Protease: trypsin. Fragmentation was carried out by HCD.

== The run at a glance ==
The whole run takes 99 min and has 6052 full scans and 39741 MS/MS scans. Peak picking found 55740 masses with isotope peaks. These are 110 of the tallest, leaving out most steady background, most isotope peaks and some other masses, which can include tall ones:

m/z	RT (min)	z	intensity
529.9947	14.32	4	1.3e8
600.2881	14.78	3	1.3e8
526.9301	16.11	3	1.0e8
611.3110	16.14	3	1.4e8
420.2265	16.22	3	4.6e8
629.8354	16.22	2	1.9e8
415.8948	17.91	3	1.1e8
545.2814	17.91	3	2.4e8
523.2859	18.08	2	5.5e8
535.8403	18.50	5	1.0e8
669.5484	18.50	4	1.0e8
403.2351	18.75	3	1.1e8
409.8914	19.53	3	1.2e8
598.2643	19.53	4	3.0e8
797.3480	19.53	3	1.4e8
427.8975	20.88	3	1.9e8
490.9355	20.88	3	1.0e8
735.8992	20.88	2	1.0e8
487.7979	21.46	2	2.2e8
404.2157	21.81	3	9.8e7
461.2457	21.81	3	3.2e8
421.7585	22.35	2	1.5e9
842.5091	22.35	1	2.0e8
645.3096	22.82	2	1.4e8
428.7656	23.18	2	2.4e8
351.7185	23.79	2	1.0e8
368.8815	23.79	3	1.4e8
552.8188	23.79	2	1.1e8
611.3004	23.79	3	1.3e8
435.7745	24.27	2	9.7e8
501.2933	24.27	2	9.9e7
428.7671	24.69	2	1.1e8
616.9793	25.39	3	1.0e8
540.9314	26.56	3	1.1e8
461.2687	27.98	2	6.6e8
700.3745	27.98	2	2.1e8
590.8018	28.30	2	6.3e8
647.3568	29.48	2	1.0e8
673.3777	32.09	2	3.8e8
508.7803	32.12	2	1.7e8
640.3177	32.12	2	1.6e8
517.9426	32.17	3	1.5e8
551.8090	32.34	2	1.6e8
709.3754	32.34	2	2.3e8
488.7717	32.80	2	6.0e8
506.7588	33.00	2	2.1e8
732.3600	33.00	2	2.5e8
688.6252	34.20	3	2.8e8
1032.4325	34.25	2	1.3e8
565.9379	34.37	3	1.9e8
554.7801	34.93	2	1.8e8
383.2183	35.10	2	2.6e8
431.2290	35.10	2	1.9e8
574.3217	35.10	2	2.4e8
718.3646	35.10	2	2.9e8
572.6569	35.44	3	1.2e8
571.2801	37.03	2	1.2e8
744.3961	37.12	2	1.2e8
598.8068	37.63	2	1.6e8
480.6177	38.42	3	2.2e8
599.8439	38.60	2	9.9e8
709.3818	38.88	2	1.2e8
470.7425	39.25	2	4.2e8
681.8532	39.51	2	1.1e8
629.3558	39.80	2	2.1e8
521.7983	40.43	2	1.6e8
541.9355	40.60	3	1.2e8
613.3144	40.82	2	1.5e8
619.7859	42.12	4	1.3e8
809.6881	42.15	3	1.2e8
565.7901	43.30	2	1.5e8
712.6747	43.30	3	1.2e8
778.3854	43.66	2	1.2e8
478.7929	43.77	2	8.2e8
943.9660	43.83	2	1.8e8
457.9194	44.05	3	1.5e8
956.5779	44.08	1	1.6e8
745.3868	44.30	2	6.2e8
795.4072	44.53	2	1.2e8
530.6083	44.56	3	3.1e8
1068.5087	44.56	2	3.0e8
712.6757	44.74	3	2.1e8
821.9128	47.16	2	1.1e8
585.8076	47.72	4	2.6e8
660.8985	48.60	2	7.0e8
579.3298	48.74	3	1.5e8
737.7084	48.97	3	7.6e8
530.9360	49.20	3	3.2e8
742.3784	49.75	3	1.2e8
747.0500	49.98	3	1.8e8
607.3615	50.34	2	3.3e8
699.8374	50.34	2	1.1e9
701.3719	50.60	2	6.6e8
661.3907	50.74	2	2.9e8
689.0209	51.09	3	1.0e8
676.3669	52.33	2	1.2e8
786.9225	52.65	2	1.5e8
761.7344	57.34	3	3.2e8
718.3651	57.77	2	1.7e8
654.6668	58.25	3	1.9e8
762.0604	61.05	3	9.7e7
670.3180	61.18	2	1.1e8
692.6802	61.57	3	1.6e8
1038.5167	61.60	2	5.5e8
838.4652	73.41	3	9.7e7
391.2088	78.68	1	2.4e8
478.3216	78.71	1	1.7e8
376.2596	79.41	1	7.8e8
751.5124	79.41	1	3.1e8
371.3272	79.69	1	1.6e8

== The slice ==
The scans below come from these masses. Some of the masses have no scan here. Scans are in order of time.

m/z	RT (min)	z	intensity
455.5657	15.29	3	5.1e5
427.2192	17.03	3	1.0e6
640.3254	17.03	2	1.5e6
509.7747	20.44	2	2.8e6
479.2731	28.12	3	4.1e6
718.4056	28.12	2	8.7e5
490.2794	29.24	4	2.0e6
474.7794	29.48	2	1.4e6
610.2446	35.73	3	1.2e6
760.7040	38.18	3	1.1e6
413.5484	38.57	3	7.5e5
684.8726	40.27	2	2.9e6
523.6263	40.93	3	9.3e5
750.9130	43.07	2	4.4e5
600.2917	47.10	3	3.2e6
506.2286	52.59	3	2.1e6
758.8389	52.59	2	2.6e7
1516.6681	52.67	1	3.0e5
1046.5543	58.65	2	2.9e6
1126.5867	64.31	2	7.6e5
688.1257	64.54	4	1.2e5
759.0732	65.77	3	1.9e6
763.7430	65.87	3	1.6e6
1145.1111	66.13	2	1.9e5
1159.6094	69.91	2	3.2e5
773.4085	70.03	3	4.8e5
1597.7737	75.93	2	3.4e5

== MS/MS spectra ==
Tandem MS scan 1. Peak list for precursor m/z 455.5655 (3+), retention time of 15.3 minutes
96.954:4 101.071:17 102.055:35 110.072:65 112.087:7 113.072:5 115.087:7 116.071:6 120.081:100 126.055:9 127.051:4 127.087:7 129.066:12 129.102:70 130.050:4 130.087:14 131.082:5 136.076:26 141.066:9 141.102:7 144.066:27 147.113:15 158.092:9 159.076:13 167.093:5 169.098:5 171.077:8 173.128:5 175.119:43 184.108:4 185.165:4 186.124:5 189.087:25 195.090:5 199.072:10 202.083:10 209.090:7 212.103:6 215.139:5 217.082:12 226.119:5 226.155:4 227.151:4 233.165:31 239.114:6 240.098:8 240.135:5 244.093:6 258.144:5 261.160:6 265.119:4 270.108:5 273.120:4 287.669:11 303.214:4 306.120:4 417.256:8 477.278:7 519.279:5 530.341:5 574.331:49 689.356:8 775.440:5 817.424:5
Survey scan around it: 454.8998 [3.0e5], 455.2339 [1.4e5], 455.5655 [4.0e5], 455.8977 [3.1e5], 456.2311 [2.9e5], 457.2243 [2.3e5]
Peak annotations: 175.119 (y1) | 303.214 (y2) | 477.278 (y4) | 574.331 (y5) | 287.669 (y5^2) | 689.356 (y6) | 817.424 (y7) | 261.160 (b2) | 158.092 (y1-NH3) | 233.165 (a2) | 101.071 (imm(Q)) | 102.055 (imm(E)) | 112.087 (imm(R-NH3)) | 120.081 (imm(F))
Putative IDs: {"FLASEQDPSSKR": 0.99}

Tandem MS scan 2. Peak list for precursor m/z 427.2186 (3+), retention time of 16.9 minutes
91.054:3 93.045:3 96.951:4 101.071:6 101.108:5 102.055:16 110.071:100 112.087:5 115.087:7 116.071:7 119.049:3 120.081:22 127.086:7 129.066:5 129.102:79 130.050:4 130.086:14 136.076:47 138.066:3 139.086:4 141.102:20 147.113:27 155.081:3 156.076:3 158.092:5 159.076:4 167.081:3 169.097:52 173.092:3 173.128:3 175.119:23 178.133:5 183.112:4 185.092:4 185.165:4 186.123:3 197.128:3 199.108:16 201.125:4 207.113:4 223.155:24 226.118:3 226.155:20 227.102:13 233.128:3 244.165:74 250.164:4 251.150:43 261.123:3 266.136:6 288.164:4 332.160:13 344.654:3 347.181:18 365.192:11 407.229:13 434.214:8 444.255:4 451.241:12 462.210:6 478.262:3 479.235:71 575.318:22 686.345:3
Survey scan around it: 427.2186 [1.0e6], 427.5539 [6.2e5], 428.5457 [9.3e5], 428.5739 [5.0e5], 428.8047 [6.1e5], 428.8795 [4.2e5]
Peak annotations: 147.113 (y1) | 244.165 (y2) | 407.229 (y3) | 478.262 (y4) | 575.318 (y5) | 288.164 (y5^2) | 251.150 (b2) | 365.192 (b3) | 479.235 (b4) | 129.102 (y1-H2O) | 130.086 (y1-NH3) | 226.155 (y2-H2O) | 686.345 (y6-H2O) | 347.181 (b3-H2O) | 462.210 (b4-NH3) | 344.654 (b6-NH3^2) | 223.155 (a2) | 451.241 (a4) | 141.102 (internal PA-CO) | 169.097 (internal PA) | 199.108 (internal PE-CO) | 227.102 (internal PE) | 233.128 (internal YP-CO) | 261.123 (internal YP) | 332.160 (internal PAY) | 101.108 (imm(K)) | 102.055 (imm(E)) | 110.071 (imm(H)) | 136.076 (imm(Y))
Putative IDs: {"HLNNPEPAYPK": 0.99}

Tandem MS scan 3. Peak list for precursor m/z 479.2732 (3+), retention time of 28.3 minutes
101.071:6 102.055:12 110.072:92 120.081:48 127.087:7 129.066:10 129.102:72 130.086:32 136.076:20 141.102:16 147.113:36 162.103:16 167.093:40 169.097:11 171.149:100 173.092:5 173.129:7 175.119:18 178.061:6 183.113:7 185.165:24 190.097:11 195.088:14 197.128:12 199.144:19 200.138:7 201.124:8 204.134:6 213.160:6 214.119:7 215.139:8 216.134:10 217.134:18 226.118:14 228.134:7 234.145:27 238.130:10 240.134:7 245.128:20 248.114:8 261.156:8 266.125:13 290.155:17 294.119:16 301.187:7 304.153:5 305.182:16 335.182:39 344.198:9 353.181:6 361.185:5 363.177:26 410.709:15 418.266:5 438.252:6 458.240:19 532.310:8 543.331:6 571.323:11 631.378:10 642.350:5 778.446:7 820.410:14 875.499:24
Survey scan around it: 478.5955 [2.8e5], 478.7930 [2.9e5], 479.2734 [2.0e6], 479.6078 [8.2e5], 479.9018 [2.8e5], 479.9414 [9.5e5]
Peak annotations: 147.113 (y1) | 234.145 (y2) | 305.182 (y3) | 418.266 (y4) | 532.310 (y5) | 631.378 (y6) | 778.446 (y7) | 875.499 (y8) | 438.252 (y8^2) | 199.144 (b2) | 129.102 (y1-H2O) | 130.086 (y1-NH3) | 216.134 (y2-H2O) | 201.124 (y4-NH3^2) | 171.149 (a2) | 101.071 (internal AG-CO) | 129.066 (internal AG) | 141.102 (internal PA-CO) | 167.093 (internal GH-CO) | 169.097 (internal PA) | 195.088 (internal GH) | 197.128 (internal VP) | 200.138 (internal NI-CO) | 214.119 (internal VN) | 217.134 (internal PF-CO) | 226.118 (internal PAG) | 228.134 (internal NI) | 245.128 (internal PF) | 266.125 (internal AGH) | 344.198 (internal PFV) | 361.185 (internal FVN) | 363.177 (internal PAGH) | 458.240 (internal PFVN) | 571.323 (internal PFVNI) | 110.072 (imm(H)) | 120.081 (imm(F))
Putative IDs: {"VVPAGHPFVNIASK": 0.99}

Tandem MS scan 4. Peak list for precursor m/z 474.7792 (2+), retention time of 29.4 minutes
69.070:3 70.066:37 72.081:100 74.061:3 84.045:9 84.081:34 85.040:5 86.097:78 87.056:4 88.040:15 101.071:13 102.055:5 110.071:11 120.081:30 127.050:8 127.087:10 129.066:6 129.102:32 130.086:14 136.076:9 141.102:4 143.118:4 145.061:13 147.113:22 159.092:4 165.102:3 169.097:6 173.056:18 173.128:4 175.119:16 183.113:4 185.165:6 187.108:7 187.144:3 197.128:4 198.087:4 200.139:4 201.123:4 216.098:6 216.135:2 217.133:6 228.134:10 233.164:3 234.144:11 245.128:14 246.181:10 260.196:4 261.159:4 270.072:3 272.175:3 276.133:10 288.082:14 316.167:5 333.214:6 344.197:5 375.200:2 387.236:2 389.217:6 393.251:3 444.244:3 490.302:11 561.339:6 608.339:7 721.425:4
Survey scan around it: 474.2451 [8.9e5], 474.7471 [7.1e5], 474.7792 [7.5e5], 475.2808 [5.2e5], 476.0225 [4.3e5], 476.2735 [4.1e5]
Peak annotations: 147.113 (y1) | 234.144 (y2) | 333.214 (y3) | 608.339 (y5) | 721.425 (y6) | 129.066 (b2) | 228.134 (b3) | 129.102 (y1-H2O) | 130.086 (y1-NH3) | 216.135 (y2-H2O) | 444.244 (y4-NH3) | 101.071 (a2) | 200.139 (a3) | 169.097 (internal VS-H2O) | 187.108 (internal VS) | 233.164 (internal IF-CO) | 261.159 (internal IF) | 276.133 (internal FQ) | 375.200 (internal FQV) | 389.217 (internal IFQ) | 72.081 (imm(V)) | 84.045 (imm(Q-NH3)) | 84.081 (imm(K-NH3)) | 86.097 (imm(L/I)) | 120.081 (imm(F))
Putative IDs: {"AGVIFQVSK": 0.85}
Probable co-eluting peptide: DGDVAPFVK (2+), giving 173.056 (b2) | 246.181 (y2) | 288.082 (b3) | 393.251 (y3) | 490.302 (y4) | 561.339 (y5)

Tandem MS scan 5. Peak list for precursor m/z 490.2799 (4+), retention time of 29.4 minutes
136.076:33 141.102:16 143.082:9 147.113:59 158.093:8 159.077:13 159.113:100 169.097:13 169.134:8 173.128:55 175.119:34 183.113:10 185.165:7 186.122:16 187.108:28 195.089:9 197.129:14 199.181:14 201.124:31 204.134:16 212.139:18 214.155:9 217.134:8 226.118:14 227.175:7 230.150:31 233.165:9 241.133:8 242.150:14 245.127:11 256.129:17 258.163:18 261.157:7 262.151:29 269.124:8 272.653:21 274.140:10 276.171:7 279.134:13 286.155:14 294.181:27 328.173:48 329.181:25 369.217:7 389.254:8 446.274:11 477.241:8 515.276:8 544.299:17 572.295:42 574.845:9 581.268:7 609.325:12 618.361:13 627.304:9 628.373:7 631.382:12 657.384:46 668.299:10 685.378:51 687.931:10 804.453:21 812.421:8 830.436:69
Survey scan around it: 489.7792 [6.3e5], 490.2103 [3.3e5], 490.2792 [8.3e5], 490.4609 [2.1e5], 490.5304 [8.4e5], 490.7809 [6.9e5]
Peak annotations: 147.113 (y1) | 204.134 (y2) | 389.254 (y3) | 446.274 (y4) | 183.113 (y5^3) | 618.361 (y6) | 830.436 (y8) | 609.325 (y12^2) | 187.108 (b2) | 274.140 (b3) | 515.276 (b5) | 628.373 (b6) | 186.122 (y2-H2O) | 812.421 (y8-H2O) | 169.097 (b2-H2O) | 256.129 (b3-H2O) | 369.217 (b4-H2O) | 159.113 (a2) | 329.181 (internal SLQ)
Putative IDs: {"SVSLQLISATKPDATGK[Carbamidomethyl]GK": 0.70}

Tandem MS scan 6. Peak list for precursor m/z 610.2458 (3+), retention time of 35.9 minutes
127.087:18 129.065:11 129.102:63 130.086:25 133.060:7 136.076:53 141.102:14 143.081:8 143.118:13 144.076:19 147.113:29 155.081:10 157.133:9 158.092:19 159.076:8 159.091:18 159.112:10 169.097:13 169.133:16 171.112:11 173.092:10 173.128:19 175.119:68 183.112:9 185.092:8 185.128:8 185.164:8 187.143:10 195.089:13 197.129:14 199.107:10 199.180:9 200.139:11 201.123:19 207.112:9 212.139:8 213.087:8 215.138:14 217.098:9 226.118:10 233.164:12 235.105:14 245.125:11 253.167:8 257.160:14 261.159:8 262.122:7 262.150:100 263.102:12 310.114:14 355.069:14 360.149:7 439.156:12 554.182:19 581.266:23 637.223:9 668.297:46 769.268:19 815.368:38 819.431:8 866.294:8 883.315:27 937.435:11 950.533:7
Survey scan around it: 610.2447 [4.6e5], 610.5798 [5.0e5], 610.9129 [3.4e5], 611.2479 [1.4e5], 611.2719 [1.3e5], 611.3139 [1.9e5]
Peak annotations: 175.119 (y1) | 262.150 (y2) | 581.266 (y5) | 668.297 (y6) | 815.368 (y7) | 195.089 (b2) | 310.114 (b3) | 439.156 (b4) | 554.182 (b5) | 769.268 (b7) | 883.315 (b8) | 158.092 (y1-NH3) | 245.125 (y2-NH3) | 360.149 (y3-NH3) | 637.223 (b6-H2O) | 866.294 (b8-NH3)
Putative IDs: {"HGDEDTNNMFSGFDSR": 0.99}

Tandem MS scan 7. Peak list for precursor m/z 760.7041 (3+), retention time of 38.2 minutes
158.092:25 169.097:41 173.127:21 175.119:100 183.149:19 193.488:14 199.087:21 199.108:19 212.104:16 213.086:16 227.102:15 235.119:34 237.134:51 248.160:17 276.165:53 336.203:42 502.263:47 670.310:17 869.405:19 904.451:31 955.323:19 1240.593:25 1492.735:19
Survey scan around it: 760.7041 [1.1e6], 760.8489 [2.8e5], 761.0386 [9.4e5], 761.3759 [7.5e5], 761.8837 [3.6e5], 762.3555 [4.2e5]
Peak annotations: 175.119 (y1) | 276.165 (y2) | 502.263 (y4) | 237.134 (b2) | 336.203 (b3) | 904.451 (b8) | 158.092 (y1-NH3) | 199.108 (internal EP-CO) | 213.086 (internal PD) | 227.102 (internal EP)
Putative IDs: {"VHVLPDENVETSSLEEPETR": 0.90}

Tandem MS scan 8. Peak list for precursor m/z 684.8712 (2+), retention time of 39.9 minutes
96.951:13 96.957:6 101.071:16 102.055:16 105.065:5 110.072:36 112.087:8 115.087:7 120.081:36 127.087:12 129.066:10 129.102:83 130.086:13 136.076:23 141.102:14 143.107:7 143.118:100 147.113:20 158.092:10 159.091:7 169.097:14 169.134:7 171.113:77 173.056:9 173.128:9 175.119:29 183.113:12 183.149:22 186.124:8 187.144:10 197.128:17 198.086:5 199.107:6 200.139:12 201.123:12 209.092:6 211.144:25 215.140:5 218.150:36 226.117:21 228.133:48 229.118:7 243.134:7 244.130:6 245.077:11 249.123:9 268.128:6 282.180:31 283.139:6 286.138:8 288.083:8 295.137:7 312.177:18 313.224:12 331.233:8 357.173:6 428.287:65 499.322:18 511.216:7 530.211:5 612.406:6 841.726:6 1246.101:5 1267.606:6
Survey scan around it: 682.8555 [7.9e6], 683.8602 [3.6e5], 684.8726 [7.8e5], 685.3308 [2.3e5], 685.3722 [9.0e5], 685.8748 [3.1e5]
Peak annotations: 147.113 (y1) | 218.150 (y2) | 331.233 (y3) | 428.287 (y4) | 499.322 (y5) | 612.406 (y6) | 171.113 (b2) | 228.133 (b3) | 129.102 (y1-H2O) | 130.086 (y1-NH3) | 201.123 (y2-NH3) | 313.224 (y3-H2O) | 143.118 (a2) | 200.139 (a3) | 282.180 (internal IAP) | 286.138 (internal GID) | 288.083 (internal DGD) | 357.173 (internal AGID) | 102.055 (imm(E))
Putative IDs: {"VAGIDGDEIAPLAK": 0.99}

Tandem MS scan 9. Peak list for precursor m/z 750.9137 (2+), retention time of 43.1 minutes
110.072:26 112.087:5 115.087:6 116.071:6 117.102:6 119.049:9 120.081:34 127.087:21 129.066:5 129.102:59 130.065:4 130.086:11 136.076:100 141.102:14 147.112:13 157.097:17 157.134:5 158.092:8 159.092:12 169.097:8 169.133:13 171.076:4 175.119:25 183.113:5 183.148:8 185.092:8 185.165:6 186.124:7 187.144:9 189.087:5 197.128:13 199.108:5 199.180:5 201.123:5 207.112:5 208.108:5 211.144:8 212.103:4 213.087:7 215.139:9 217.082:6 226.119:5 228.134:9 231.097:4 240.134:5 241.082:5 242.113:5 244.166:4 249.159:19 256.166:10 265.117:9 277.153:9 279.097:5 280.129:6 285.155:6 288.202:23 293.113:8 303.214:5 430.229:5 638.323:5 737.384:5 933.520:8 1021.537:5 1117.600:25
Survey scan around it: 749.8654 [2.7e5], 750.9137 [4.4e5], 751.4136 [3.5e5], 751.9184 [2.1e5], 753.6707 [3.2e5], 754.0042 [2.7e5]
Peak annotations: 175.119 (y1) | 638.323 (y6) | 737.384 (y7) | 933.520 (y9) | 1117.600 (y11) | 157.097 (b2) | 256.166 (b3) | 158.092 (y1-NH3) | 129.102 (a2) | 285.155 (internal GVQ) | 112.087 (imm(R-NH3)) | 120.081 (imm(F))
Putative IDs: {"VGVQPSPVVAAFSSR": 0.99}

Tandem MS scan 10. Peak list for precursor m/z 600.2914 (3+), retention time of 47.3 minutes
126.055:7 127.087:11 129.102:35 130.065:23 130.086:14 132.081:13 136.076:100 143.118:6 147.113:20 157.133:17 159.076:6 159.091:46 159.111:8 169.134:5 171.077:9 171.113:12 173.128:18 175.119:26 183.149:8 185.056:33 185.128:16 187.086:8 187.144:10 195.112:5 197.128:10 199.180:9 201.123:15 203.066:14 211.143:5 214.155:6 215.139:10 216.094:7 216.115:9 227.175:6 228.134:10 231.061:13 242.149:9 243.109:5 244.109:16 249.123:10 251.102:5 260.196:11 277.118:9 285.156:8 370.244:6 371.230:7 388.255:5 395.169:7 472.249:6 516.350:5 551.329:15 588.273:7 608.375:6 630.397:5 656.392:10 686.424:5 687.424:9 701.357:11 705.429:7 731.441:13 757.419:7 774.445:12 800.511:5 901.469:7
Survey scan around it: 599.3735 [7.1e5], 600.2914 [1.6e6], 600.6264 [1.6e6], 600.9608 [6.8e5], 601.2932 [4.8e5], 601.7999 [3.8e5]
Peak annotations: nothing assigned
Putative IDs: no peptide assigned

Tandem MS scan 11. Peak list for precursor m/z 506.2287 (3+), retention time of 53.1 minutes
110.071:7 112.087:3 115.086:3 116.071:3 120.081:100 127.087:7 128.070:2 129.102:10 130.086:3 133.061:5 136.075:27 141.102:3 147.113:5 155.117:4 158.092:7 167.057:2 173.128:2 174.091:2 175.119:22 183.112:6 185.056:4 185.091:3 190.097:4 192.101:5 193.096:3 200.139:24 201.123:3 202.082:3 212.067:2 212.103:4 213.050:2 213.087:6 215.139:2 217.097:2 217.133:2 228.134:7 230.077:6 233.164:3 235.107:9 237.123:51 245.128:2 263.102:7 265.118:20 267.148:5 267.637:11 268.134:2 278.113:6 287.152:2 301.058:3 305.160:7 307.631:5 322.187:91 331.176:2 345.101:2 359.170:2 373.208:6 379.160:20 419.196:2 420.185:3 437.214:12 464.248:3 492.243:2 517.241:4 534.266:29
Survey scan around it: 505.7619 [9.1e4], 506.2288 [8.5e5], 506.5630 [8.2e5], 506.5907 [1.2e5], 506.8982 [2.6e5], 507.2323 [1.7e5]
Peak annotations: 175.119 (y1) | 322.187 (y2) | 437.214 (y3) | 534.266 (y4) | 267.637 (y4^2) | 265.118 (b2) | 379.160 (b3) | 492.243 (b4) | 158.092 (y1-NH3) | 305.160 (y2-NH3) | 420.185 (y3-NH3) | 517.241 (y4-NH3) | 237.123 (a2) | 464.248 (a4) | 185.091 (internal DP-CO) | 200.139 (internal NI-CO) | 202.082 (internal DN-CO) | 213.087 (internal DP) | 228.134 (internal NI) | 230.077 (internal DN) | 235.107 (internal FD-CO) | 263.102 (internal FD) | 278.113 (internal YN) | 345.101 (internal DND) | 112.087 (imm(R-NH3)) | 120.081 (imm(F)) | 136.075 (imm(Y))
Putative IDs: {"TYNIFDNDPDFR": 0.99}

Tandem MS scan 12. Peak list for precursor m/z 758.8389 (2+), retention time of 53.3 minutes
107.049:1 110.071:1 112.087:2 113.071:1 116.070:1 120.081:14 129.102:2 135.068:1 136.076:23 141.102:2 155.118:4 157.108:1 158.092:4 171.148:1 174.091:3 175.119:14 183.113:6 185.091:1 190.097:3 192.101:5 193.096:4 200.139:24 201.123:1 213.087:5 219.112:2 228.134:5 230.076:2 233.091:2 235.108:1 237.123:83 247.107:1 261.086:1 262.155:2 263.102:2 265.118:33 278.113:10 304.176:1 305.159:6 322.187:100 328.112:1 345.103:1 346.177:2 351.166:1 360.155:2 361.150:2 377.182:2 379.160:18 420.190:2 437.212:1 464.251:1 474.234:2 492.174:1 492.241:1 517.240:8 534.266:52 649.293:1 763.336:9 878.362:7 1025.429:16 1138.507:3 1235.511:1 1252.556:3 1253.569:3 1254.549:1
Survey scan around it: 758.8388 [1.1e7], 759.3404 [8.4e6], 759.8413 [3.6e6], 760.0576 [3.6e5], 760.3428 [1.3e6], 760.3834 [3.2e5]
The same neutral mass as scan 11, at another charge and at about the same time. Recurring here: scan 11's b2, b3, b4, y1, y2, y3 and y4.
Peak annotations: 175.119 (y1) | 322.187 (y2) | 437.212 (y3) | 534.266 (y4) | 649.293 (y5) | 763.336 (y6) | 878.362 (y7) | 1025.429 (y8) | 1138.507 (y9) | 1252.556 (y10) | 265.118 (b2) | 379.160 (b3) | 492.241 (b4) | 157.108 (y1-H2O) | 158.092 (y1-NH3) | 304.176 (y2-H2O) | 305.159 (y2-NH3) | 420.190 (y3-NH3) | 517.240 (y4-NH3) | 247.107 (b2-H2O) | 361.150 (b3-H2O) | 474.234 (b4-H2O) | 237.123 (a2) | 351.166 (a3) | 464.251 (a4) | 185.091 (internal DP-CO) | 200.139 (internal NI-CO) | 213.087 (internal DP) | 228.134 (internal NI) | 230.076 (internal DN) | 235.108 (internal FD-CO) | 263.102 (internal FD) | 278.113 (internal YN) | 328.112 (internal DPD) | 345.103 (internal DND) | 360.155 (internal PDF) | 492.174 (internal FDND) | 112.087 (imm(R-NH3)) | 120.081 (imm(F)) | 136.076 (imm(Y)) | 1253.569 (y10 M+1)
Putative IDs: {"TYNIFDNDPDFR": 0.99}

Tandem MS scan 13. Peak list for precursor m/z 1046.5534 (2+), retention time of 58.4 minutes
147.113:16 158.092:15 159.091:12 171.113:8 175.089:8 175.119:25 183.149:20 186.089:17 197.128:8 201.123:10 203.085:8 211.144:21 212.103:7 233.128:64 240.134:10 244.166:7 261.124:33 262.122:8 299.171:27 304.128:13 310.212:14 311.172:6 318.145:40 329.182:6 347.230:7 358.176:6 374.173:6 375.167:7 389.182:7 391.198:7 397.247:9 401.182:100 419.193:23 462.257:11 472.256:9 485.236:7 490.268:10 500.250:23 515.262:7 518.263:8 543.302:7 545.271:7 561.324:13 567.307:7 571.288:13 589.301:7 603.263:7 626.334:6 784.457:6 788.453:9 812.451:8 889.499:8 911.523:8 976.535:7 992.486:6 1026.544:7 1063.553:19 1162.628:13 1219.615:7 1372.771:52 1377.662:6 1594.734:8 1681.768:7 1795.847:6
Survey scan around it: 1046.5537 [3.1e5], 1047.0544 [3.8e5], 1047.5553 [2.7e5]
Peak annotations: 147.113 (y1) | 347.230 (y3) | 462.257 (y4) | 561.324 (y5) | 788.453 (y8) | 889.499 (y9) | 976.535 (y10) | 1063.553 (y11) | 1162.628 (y12) | 1372.771 (y14) | 203.085 (b2) | 603.263 (b6-H2O) | 175.089 (a2)
Putative IDs: {"AMPYGTVPIVSSTGGLVDTVK": 0.99}

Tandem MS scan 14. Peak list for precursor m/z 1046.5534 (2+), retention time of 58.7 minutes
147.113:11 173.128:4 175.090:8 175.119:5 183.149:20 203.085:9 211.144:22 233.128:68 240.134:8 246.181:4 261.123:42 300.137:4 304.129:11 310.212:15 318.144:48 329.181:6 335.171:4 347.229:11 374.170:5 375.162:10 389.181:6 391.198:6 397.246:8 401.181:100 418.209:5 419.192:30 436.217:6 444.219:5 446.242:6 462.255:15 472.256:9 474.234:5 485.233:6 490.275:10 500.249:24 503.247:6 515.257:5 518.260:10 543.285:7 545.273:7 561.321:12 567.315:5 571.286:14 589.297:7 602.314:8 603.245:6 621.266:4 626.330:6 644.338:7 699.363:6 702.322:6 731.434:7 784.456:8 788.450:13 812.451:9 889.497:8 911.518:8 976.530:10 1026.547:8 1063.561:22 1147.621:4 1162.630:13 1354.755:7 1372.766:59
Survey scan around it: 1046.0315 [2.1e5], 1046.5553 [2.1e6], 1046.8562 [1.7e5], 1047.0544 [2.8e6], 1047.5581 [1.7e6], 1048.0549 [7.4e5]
Same precursor as scan 13 and at about the same time. Shared peaks include that scan's y4, y5, y8, y9, y10, y11, y12 and y14.
Peak annotations: 147.113 (y1) | 246.181 (y2) | 347.229 (y3) | 462.255 (y4) | 561.321 (y5) | 731.434 (y7) | 788.450 (y8) | 889.497 (y9) | 976.530 (y10) | 1063.561 (y11) | 1162.630 (y12) | 1372.766 (y14) | 203.085 (b2) | 300.137 (b3) | 621.266 (b6) | 1354.755 (y14-H2O) | 702.322 (b7-H2O) | 175.090 (a2) | 310.212 (internal VPI) | 318.144 (internal PYG) | 329.181 (internal TGGL) | 397.246 (internal PIVS) | 419.192 (internal PYGT) | 518.260 (internal PYGTV)
Putative IDs: {"AMPYGTVPIVSSTGGLVDTVK": 0.99}

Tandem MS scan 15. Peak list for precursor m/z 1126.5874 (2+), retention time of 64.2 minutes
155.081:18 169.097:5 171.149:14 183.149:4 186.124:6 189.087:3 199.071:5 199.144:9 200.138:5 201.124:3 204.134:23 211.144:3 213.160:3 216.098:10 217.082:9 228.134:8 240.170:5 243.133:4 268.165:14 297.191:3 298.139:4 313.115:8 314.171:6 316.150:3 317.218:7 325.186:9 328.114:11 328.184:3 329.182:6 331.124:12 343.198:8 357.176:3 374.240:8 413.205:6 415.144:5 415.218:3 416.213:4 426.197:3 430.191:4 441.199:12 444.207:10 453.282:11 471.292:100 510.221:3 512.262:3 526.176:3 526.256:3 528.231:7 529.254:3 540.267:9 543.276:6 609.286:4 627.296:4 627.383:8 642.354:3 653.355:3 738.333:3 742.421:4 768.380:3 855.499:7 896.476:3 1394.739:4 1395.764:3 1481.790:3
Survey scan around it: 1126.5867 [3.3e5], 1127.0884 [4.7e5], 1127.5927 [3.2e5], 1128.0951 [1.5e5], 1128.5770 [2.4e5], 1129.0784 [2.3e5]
Peak annotations: 204.134 (y2) | 317.218 (y3) | 374.240 (y4) | 471.292 (y5) | 627.383 (y7) | 855.499 (y9) | 1481.790 (y15) | 199.144 (b2) | 314.171 (b3) | 415.218 (b4) | 186.124 (y2-H2O) | 171.149 (a2) | 155.081 (internal PG) | 189.087 (internal DT-CO) | 199.071 (internal DT-H2O) | 200.138 (internal NL-CO) | 213.160 (internal LV) | 216.098 (internal TN) | 217.082 (internal DT) | 228.134 (internal NL) | 243.133 (internal LE) | 268.165 (internal PGI) | 298.139 (internal VDT-H2O) | 313.115 (internal DTN-H2O) | 316.150 (internal VDT) | 325.186 (internal PGIG) | 328.114 (internal PDD) | 328.184 (internal DLV) | 329.182 (internal TNL) | 331.124 (internal DTN) | 357.176 (internal NLE) | 415.144 (internal SPDD) | 430.191 (internal VDTN) | 441.199 (internal PDDL) | 444.207 (internal DTNL) | 540.267 (internal PDDLV)
Putative IDs: {"VVDTNLESPDDLVLDGVPGIGK": 0.99}

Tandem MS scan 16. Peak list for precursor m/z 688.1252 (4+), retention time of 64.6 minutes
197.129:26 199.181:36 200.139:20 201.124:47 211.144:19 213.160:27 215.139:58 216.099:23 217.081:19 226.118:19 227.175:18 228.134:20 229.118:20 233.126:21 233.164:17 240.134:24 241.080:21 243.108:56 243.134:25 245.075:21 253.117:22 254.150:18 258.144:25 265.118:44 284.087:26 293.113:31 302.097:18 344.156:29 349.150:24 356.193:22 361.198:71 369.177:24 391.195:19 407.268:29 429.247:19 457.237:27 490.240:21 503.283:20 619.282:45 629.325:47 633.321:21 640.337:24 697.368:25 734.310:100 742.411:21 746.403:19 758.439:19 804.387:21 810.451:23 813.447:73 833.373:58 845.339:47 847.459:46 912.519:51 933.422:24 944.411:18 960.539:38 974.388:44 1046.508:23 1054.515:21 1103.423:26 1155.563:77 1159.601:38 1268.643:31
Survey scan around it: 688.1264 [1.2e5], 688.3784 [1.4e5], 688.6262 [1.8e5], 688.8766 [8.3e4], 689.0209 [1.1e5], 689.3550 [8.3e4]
Peak annotations: 503.283 (y4) | 640.337 (y5) | 697.368 (y6) | 233.126 (y6^3) | 810.451 (y7) | 1054.515 (y9) | 1155.563 (y10) | 1268.643 (y11) | 629.325 (b6) | 742.411 (b7) | 813.447 (b8) | 912.519 (b9) | 258.144 (y2-H2O) | 746.403 (y13-H2O^2) | 216.099 (internal TGG) | 243.108 (internal GGQ) | 344.156 (internal TGGQ) | 356.193 (internal GGQL)
Putative IDs: {"KSGLQDLAVLTGGQLITEDLGHNLEK": 0.90}

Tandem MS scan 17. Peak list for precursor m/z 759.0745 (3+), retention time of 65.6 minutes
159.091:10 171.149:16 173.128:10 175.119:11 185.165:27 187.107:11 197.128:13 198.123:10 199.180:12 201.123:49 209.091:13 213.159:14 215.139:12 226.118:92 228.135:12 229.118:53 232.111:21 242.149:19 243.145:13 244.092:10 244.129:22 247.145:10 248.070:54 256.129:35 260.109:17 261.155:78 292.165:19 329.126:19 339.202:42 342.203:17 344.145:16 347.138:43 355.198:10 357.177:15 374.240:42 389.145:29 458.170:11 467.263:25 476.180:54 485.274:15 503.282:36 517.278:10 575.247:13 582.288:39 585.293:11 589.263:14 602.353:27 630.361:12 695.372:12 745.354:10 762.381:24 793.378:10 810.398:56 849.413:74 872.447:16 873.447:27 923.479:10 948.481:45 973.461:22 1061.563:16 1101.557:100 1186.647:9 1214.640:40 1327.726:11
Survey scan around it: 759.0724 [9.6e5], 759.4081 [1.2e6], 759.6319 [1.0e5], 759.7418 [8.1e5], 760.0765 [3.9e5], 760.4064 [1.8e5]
Peak annotations: 261.155 (y2) | 374.240 (y3) | 503.282 (y4) | 602.353 (y5) | 762.381 (y6) | 849.413 (y7) | 948.481 (y8) | 1061.563 (y9) | 292.165 (b2) | 517.278 (b4) | 630.361 (b5) | 873.447 (b7) | 1101.557 (b9) | 1214.640 (b10) | 1327.726 (b11) | 243.145 (y2-H2O) | 244.129 (y2-NH3) | 485.274 (y4-H2O) | 745.354 (y6-NH3) | 1186.647 (a10) | 329.126 (internal VSC[Carbamidomethyl]-H2O) | 339.202 (internal PQL) | 342.203 (internal LDI) | 344.145 (internal DLD) | 347.138 (internal VSC[Carbamidomethyl]) | 357.177 (internal LQD) | 467.263 (internal PQLQ) | 476.180 (internal SC[Carbamidomethyl]VE) | 582.288 (internal PQLQD) | 695.372 (internal PQLQDL)
Putative IDs: {"KYPQLQDLDILVSC[Carbamidomethyl]VEINK": 0.99}

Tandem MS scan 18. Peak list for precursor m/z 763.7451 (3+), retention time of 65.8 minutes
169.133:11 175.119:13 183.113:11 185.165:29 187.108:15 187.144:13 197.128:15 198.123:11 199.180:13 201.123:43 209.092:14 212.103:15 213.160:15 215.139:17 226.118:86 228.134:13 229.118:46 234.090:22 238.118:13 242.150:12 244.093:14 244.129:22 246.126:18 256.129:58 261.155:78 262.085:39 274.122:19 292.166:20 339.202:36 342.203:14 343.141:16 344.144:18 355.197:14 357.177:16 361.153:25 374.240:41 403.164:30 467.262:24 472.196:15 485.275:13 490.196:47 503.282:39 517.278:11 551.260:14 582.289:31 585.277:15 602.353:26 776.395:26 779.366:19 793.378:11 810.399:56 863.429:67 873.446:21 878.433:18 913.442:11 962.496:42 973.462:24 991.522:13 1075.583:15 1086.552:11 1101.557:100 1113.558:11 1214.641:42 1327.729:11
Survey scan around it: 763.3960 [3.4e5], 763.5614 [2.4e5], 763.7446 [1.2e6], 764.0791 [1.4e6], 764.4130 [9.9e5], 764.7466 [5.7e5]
Compared with scan 17, the neutral mass is about 14.01 Da heavier. Shared peaks include scan 17's b7, b9, b10, b11, y2, y3, y4 and y5. Shifted by that mass: that scan's y6 to 776.395, y7 to 863.429, y8 to 962.496, y9 to 1075.583.
Peak annotations: 261.155 (y2) | 374.240 (y3) | 503.282 (y4) | 602.353 (y5) | 776.395 (y6) | 863.429 (y7) | 962.496 (y8) | 1075.583 (y9) | 292.166 (b2) | 517.278 (b4) | 873.446 (b7) | 1101.557 (b9) | 1214.641 (b10) | 1327.729 (b11) | 244.129 (y2-NH3) | 485.275 (y4-H2O) | 339.202 (internal PQL) | 342.203 (internal LDI) | 343.141 (internal VSC[Propionamide]-H2O) | 344.144 (internal DLD) | 357.177 (internal LQD) | 361.153 (internal VSC[Propionamide]) | 403.164 (internal C[Propionamide]VE) | 467.262 (internal PQLQ) | 490.196 (internal SC[Propionamide]VE) | 582.289 (internal PQLQD)
Putative IDs: {"KYPQLQDLDILVSC[Propionamide]VEINK": 0.90}

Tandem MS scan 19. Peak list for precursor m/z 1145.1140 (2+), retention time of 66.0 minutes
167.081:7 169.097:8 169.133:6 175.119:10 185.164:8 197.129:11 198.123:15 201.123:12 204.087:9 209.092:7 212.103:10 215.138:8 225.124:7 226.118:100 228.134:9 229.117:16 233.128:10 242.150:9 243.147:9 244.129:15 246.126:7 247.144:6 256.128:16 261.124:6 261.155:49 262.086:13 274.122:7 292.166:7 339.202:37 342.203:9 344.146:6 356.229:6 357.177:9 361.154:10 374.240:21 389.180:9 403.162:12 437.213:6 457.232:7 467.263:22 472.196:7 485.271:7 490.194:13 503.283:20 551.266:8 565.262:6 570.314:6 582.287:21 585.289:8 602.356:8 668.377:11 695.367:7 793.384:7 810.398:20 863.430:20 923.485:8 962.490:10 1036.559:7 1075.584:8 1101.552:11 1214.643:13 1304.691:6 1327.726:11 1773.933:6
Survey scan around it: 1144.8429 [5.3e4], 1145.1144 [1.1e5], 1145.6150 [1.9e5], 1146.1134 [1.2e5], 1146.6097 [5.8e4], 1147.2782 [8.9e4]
Same neutral mass as scan 18, at another charge and at about the same time. Recurring here: scan 18's b11, y2, y3, y4, y5, y7, y8 and y9.
Peak annotations: 261.155 (y2) | 374.240 (y3) | 503.283 (y4) | 602.356 (y5) | 863.430 (y7) | 962.490 (y8) | 1075.584 (y9) | 292.166 (b2) | 1101.552 (b9) | 1214.643 (b10) | 1327.726 (b11) | 243.147 (y2-H2O) | 244.129 (y2-NH3) | 356.229 (y3-H2O) | 485.271 (y4-H2O) | 339.202 (internal PQL) | 342.203 (internal LDI) | 344.146 (internal DLD) | 357.177 (internal LQD) | 361.154 (internal VSC[Propionamide]) | 389.180 (internal YPQ) | 403.162 (internal C[Propionamide]VE) | 457.232 (internal DLDI) | 467.263 (internal PQLQ) | 490.194 (internal SC[Propionamide]VE) | 582.287 (internal PQLQD)
Putative IDs: {"KYPQLQDLDILVSC[Propionamide]VEINK": 0.75}

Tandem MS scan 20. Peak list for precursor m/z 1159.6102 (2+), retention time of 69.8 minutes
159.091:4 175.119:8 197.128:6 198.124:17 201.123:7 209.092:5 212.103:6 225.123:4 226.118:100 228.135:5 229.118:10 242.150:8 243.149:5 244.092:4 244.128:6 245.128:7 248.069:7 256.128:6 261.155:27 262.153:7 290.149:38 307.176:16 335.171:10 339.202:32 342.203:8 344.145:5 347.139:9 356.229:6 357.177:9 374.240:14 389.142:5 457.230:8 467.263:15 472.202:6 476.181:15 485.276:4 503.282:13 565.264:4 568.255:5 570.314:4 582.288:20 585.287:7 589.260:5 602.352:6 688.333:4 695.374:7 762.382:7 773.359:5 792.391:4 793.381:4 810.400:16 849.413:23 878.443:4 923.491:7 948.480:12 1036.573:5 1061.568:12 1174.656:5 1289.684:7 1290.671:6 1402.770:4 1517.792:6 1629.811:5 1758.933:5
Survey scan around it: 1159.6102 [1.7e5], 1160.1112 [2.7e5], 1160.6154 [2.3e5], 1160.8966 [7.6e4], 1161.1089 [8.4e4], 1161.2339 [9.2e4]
Against scan 17, the neutral mass is about 43.00 Da heavier. Shared peaks include that scan's y2, y3, y4, y5, y6, y7, y8 and y9. Moved by the same mass: scan 17's b2 to 335.171.
Peak annotations: 261.155 (y2) | 374.240 (y3) | 503.282 (y4) | 602.352 (y5) | 762.382 (y6) | 849.413 (y7) | 948.480 (y8) | 1061.568 (y9) | 1174.656 (y10) | 1289.684 (y11) | 1402.770 (y12) | 1517.792 (y13) | 1758.933 (y15) | 335.171 (b2) | 244.128 (y2-NH3) | 356.229 (y3-H2O) | 485.276 (y4-H2O) | 307.176 (a2) | 339.202 (internal PQL) | 342.203 (internal LDI) | 344.145 (internal DLD) | 347.139 (internal VSC[Carbamidomethyl]) | 357.177 (internal LQD) | 457.230 (internal DLDI) | 467.263 (internal PQLQ) | 472.202 (internal QDLD) | 476.181 (internal SC[Carbamidomethyl]VE) | 582.288 (internal PQLQD) | 695.374 (internal PQLQDL)
Putative IDs: {"K[Carbamyl]YPQLQDLDILVSC[Carbamidomethyl]VEINK": 0.80, "[Carbamyl]-KYPQLQDLDILVSC[Carbamidomethyl]VEINK": 0.10}

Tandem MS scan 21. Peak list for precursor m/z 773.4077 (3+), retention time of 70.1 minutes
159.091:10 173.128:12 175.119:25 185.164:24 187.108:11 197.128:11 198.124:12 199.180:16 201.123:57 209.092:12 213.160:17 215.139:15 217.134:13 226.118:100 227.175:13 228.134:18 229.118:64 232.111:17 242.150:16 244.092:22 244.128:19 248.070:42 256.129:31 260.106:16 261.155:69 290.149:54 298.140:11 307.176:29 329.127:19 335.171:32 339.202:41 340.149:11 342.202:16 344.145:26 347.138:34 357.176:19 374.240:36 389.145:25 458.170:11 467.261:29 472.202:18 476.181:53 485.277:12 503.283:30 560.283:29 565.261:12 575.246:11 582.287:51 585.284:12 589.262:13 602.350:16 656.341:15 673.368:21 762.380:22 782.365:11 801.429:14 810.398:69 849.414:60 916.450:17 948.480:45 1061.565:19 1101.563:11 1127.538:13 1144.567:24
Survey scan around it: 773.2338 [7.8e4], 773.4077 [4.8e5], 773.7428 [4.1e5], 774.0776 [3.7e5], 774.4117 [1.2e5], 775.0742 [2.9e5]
Against scan 17, the neutral mass is about 43.00 Da heavier. Recurring here: that scan's y2, y3, y4, y5, y6, y7, y8 and y9. Moved by the same mass: that scan's b2 to 335.171, b4 to 560.283, b5 to 673.368, b7 to 916.450, b9 to 1144.567.
Peak annotations: 261.155 (y2) | 374.240 (y3) | 503.283 (y4) | 602.350 (y5) | 762.380 (y6) | 849.414 (y7) | 948.480 (y8) | 1061.565 (y9) | 335.171 (b2) | 560.283 (b4) | 673.368 (b5) | 801.429 (b6) | 916.450 (b7) | 1144.567 (b9) | 244.128 (y2-NH3) | 656.341 (b5-NH3) | 1127.538 (b9-NH3) | 307.176 (a2) | 329.127 (internal VSC[Carbamidomethyl]-H2O) | 339.202 (internal PQL) | 342.202 (internal LDI) | 344.145 (internal DLD) | 347.138 (internal VSC[Carbamidomethyl]) | 357.176 (internal LQD) | 389.145 (internal C[Carbamidomethyl]VE) | 467.261 (internal PQLQ) | 472.202 (internal QDLD) | 476.181 (internal SC[Carbamidomethyl]VE) | 582.287 (internal PQLQD)
Putative IDs: {"K[Carbamyl]YPQLQDLDILVSC[Carbamidomethyl]VEINK": 0.65, "[Carbamyl]-KYPQLQDLDILVSC[Carbamidomethyl]VEINK": 0.25}

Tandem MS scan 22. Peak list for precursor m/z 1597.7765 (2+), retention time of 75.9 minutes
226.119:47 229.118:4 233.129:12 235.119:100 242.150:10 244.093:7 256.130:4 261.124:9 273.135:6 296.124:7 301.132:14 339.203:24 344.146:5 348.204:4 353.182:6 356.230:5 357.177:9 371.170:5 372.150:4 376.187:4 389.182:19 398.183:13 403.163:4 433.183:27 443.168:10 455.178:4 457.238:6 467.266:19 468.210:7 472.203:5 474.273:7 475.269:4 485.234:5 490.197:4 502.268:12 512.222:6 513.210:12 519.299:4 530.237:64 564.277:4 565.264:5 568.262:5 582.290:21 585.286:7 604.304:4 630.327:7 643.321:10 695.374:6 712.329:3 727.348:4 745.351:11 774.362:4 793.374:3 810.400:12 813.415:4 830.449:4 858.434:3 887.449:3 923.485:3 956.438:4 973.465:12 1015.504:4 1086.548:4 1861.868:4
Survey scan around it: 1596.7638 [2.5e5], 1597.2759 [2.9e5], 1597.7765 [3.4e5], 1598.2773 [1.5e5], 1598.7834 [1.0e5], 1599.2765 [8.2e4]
Peak annotations: 296.124 (y2) | 433.183 (y3) | 530.237 (y4) | 643.321 (y5) | 261.124 (b2) | 389.182 (b3) | 502.268 (b4) | 630.327 (b5) | 745.351 (b6) | 858.434 (b7) | 973.465 (b8) | 1086.548 (b9) | 512.222 (y4-H2O) | 513.210 (y4-NH3) | 371.170 (b3-H2O) | 727.348 (b6-H2O) | 956.438 (b8-NH3) | 233.129 (a2) | 474.273 (a4) | 242.150 (internal GAL) | 339.203 (internal PQL) | 344.146 (internal DLD) | 348.204 (internal LPH) | 357.177 (internal LQD) | 372.150 (internal NEGA) | 376.187 (internal DLF) | 398.183 (internal PHY) | 472.203 (internal QDLD) | 485.234 (internal QLQD) | 582.290 (internal PQLQD) | 695.374 (internal PQLQDL)
Putative IDs: {"YPQLQDLDLFVSC[Carbamidomethyl]VEINEGALM[Oxidation]LPHYN": 0.90}

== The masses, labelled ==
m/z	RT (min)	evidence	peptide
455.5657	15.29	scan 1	FLASEQDPSSKR
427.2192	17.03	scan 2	HLNNPEPAYPK
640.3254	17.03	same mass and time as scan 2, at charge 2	HLNNPEPAYPK
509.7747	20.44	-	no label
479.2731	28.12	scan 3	VVPAGHPFVNIASK
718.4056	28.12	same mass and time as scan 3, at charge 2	VVPAGHPFVNIASK
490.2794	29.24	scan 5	SVSLQLISATKPDATGK[Carbamidomethyl]GK (uncertain)
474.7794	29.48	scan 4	AGVIFQVSK
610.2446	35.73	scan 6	HGDEDTNNMFSGFDSR
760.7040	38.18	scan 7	VHVLPDENVETSSLEEPETR
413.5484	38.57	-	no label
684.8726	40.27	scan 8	VAGIDGDEIAPLAK
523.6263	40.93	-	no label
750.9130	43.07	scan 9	VGVQPSPVVAAFSSR
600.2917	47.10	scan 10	no label
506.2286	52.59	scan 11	TYNIFDNDPDFR
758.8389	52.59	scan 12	TYNIFDNDPDFR
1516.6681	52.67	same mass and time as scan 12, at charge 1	TYNIFDNDPDFR
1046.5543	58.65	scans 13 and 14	AMPYGTVPIVSSTGGLVDTVK
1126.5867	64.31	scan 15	VVDTNLESPDDLVLDGVPGIGK
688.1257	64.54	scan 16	KSGLQDLAVLTGGQLITEDLGHNLEK
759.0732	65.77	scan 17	KYPQLQDLDILVSC[Carbamidomethyl]VEINK
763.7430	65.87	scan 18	KYPQLQDLDILVSC[Propionamide]VEINK
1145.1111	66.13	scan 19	KYPQLQDLDILVSC[Propionamide]VEINK (uncertain)
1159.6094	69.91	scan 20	K[Carbamyl]YPQLQDLDILVSC[Carbamidomethyl]VEINK (site uncertain)
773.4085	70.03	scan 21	K[Carbamyl]YPQLQDLDILVSC[Carbamidomethyl]VEINK (site uncertain)
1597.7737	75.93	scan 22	YPQLQDLDLFVSC[Carbamidomethyl]VEINEGALM[Oxidation]LPHYN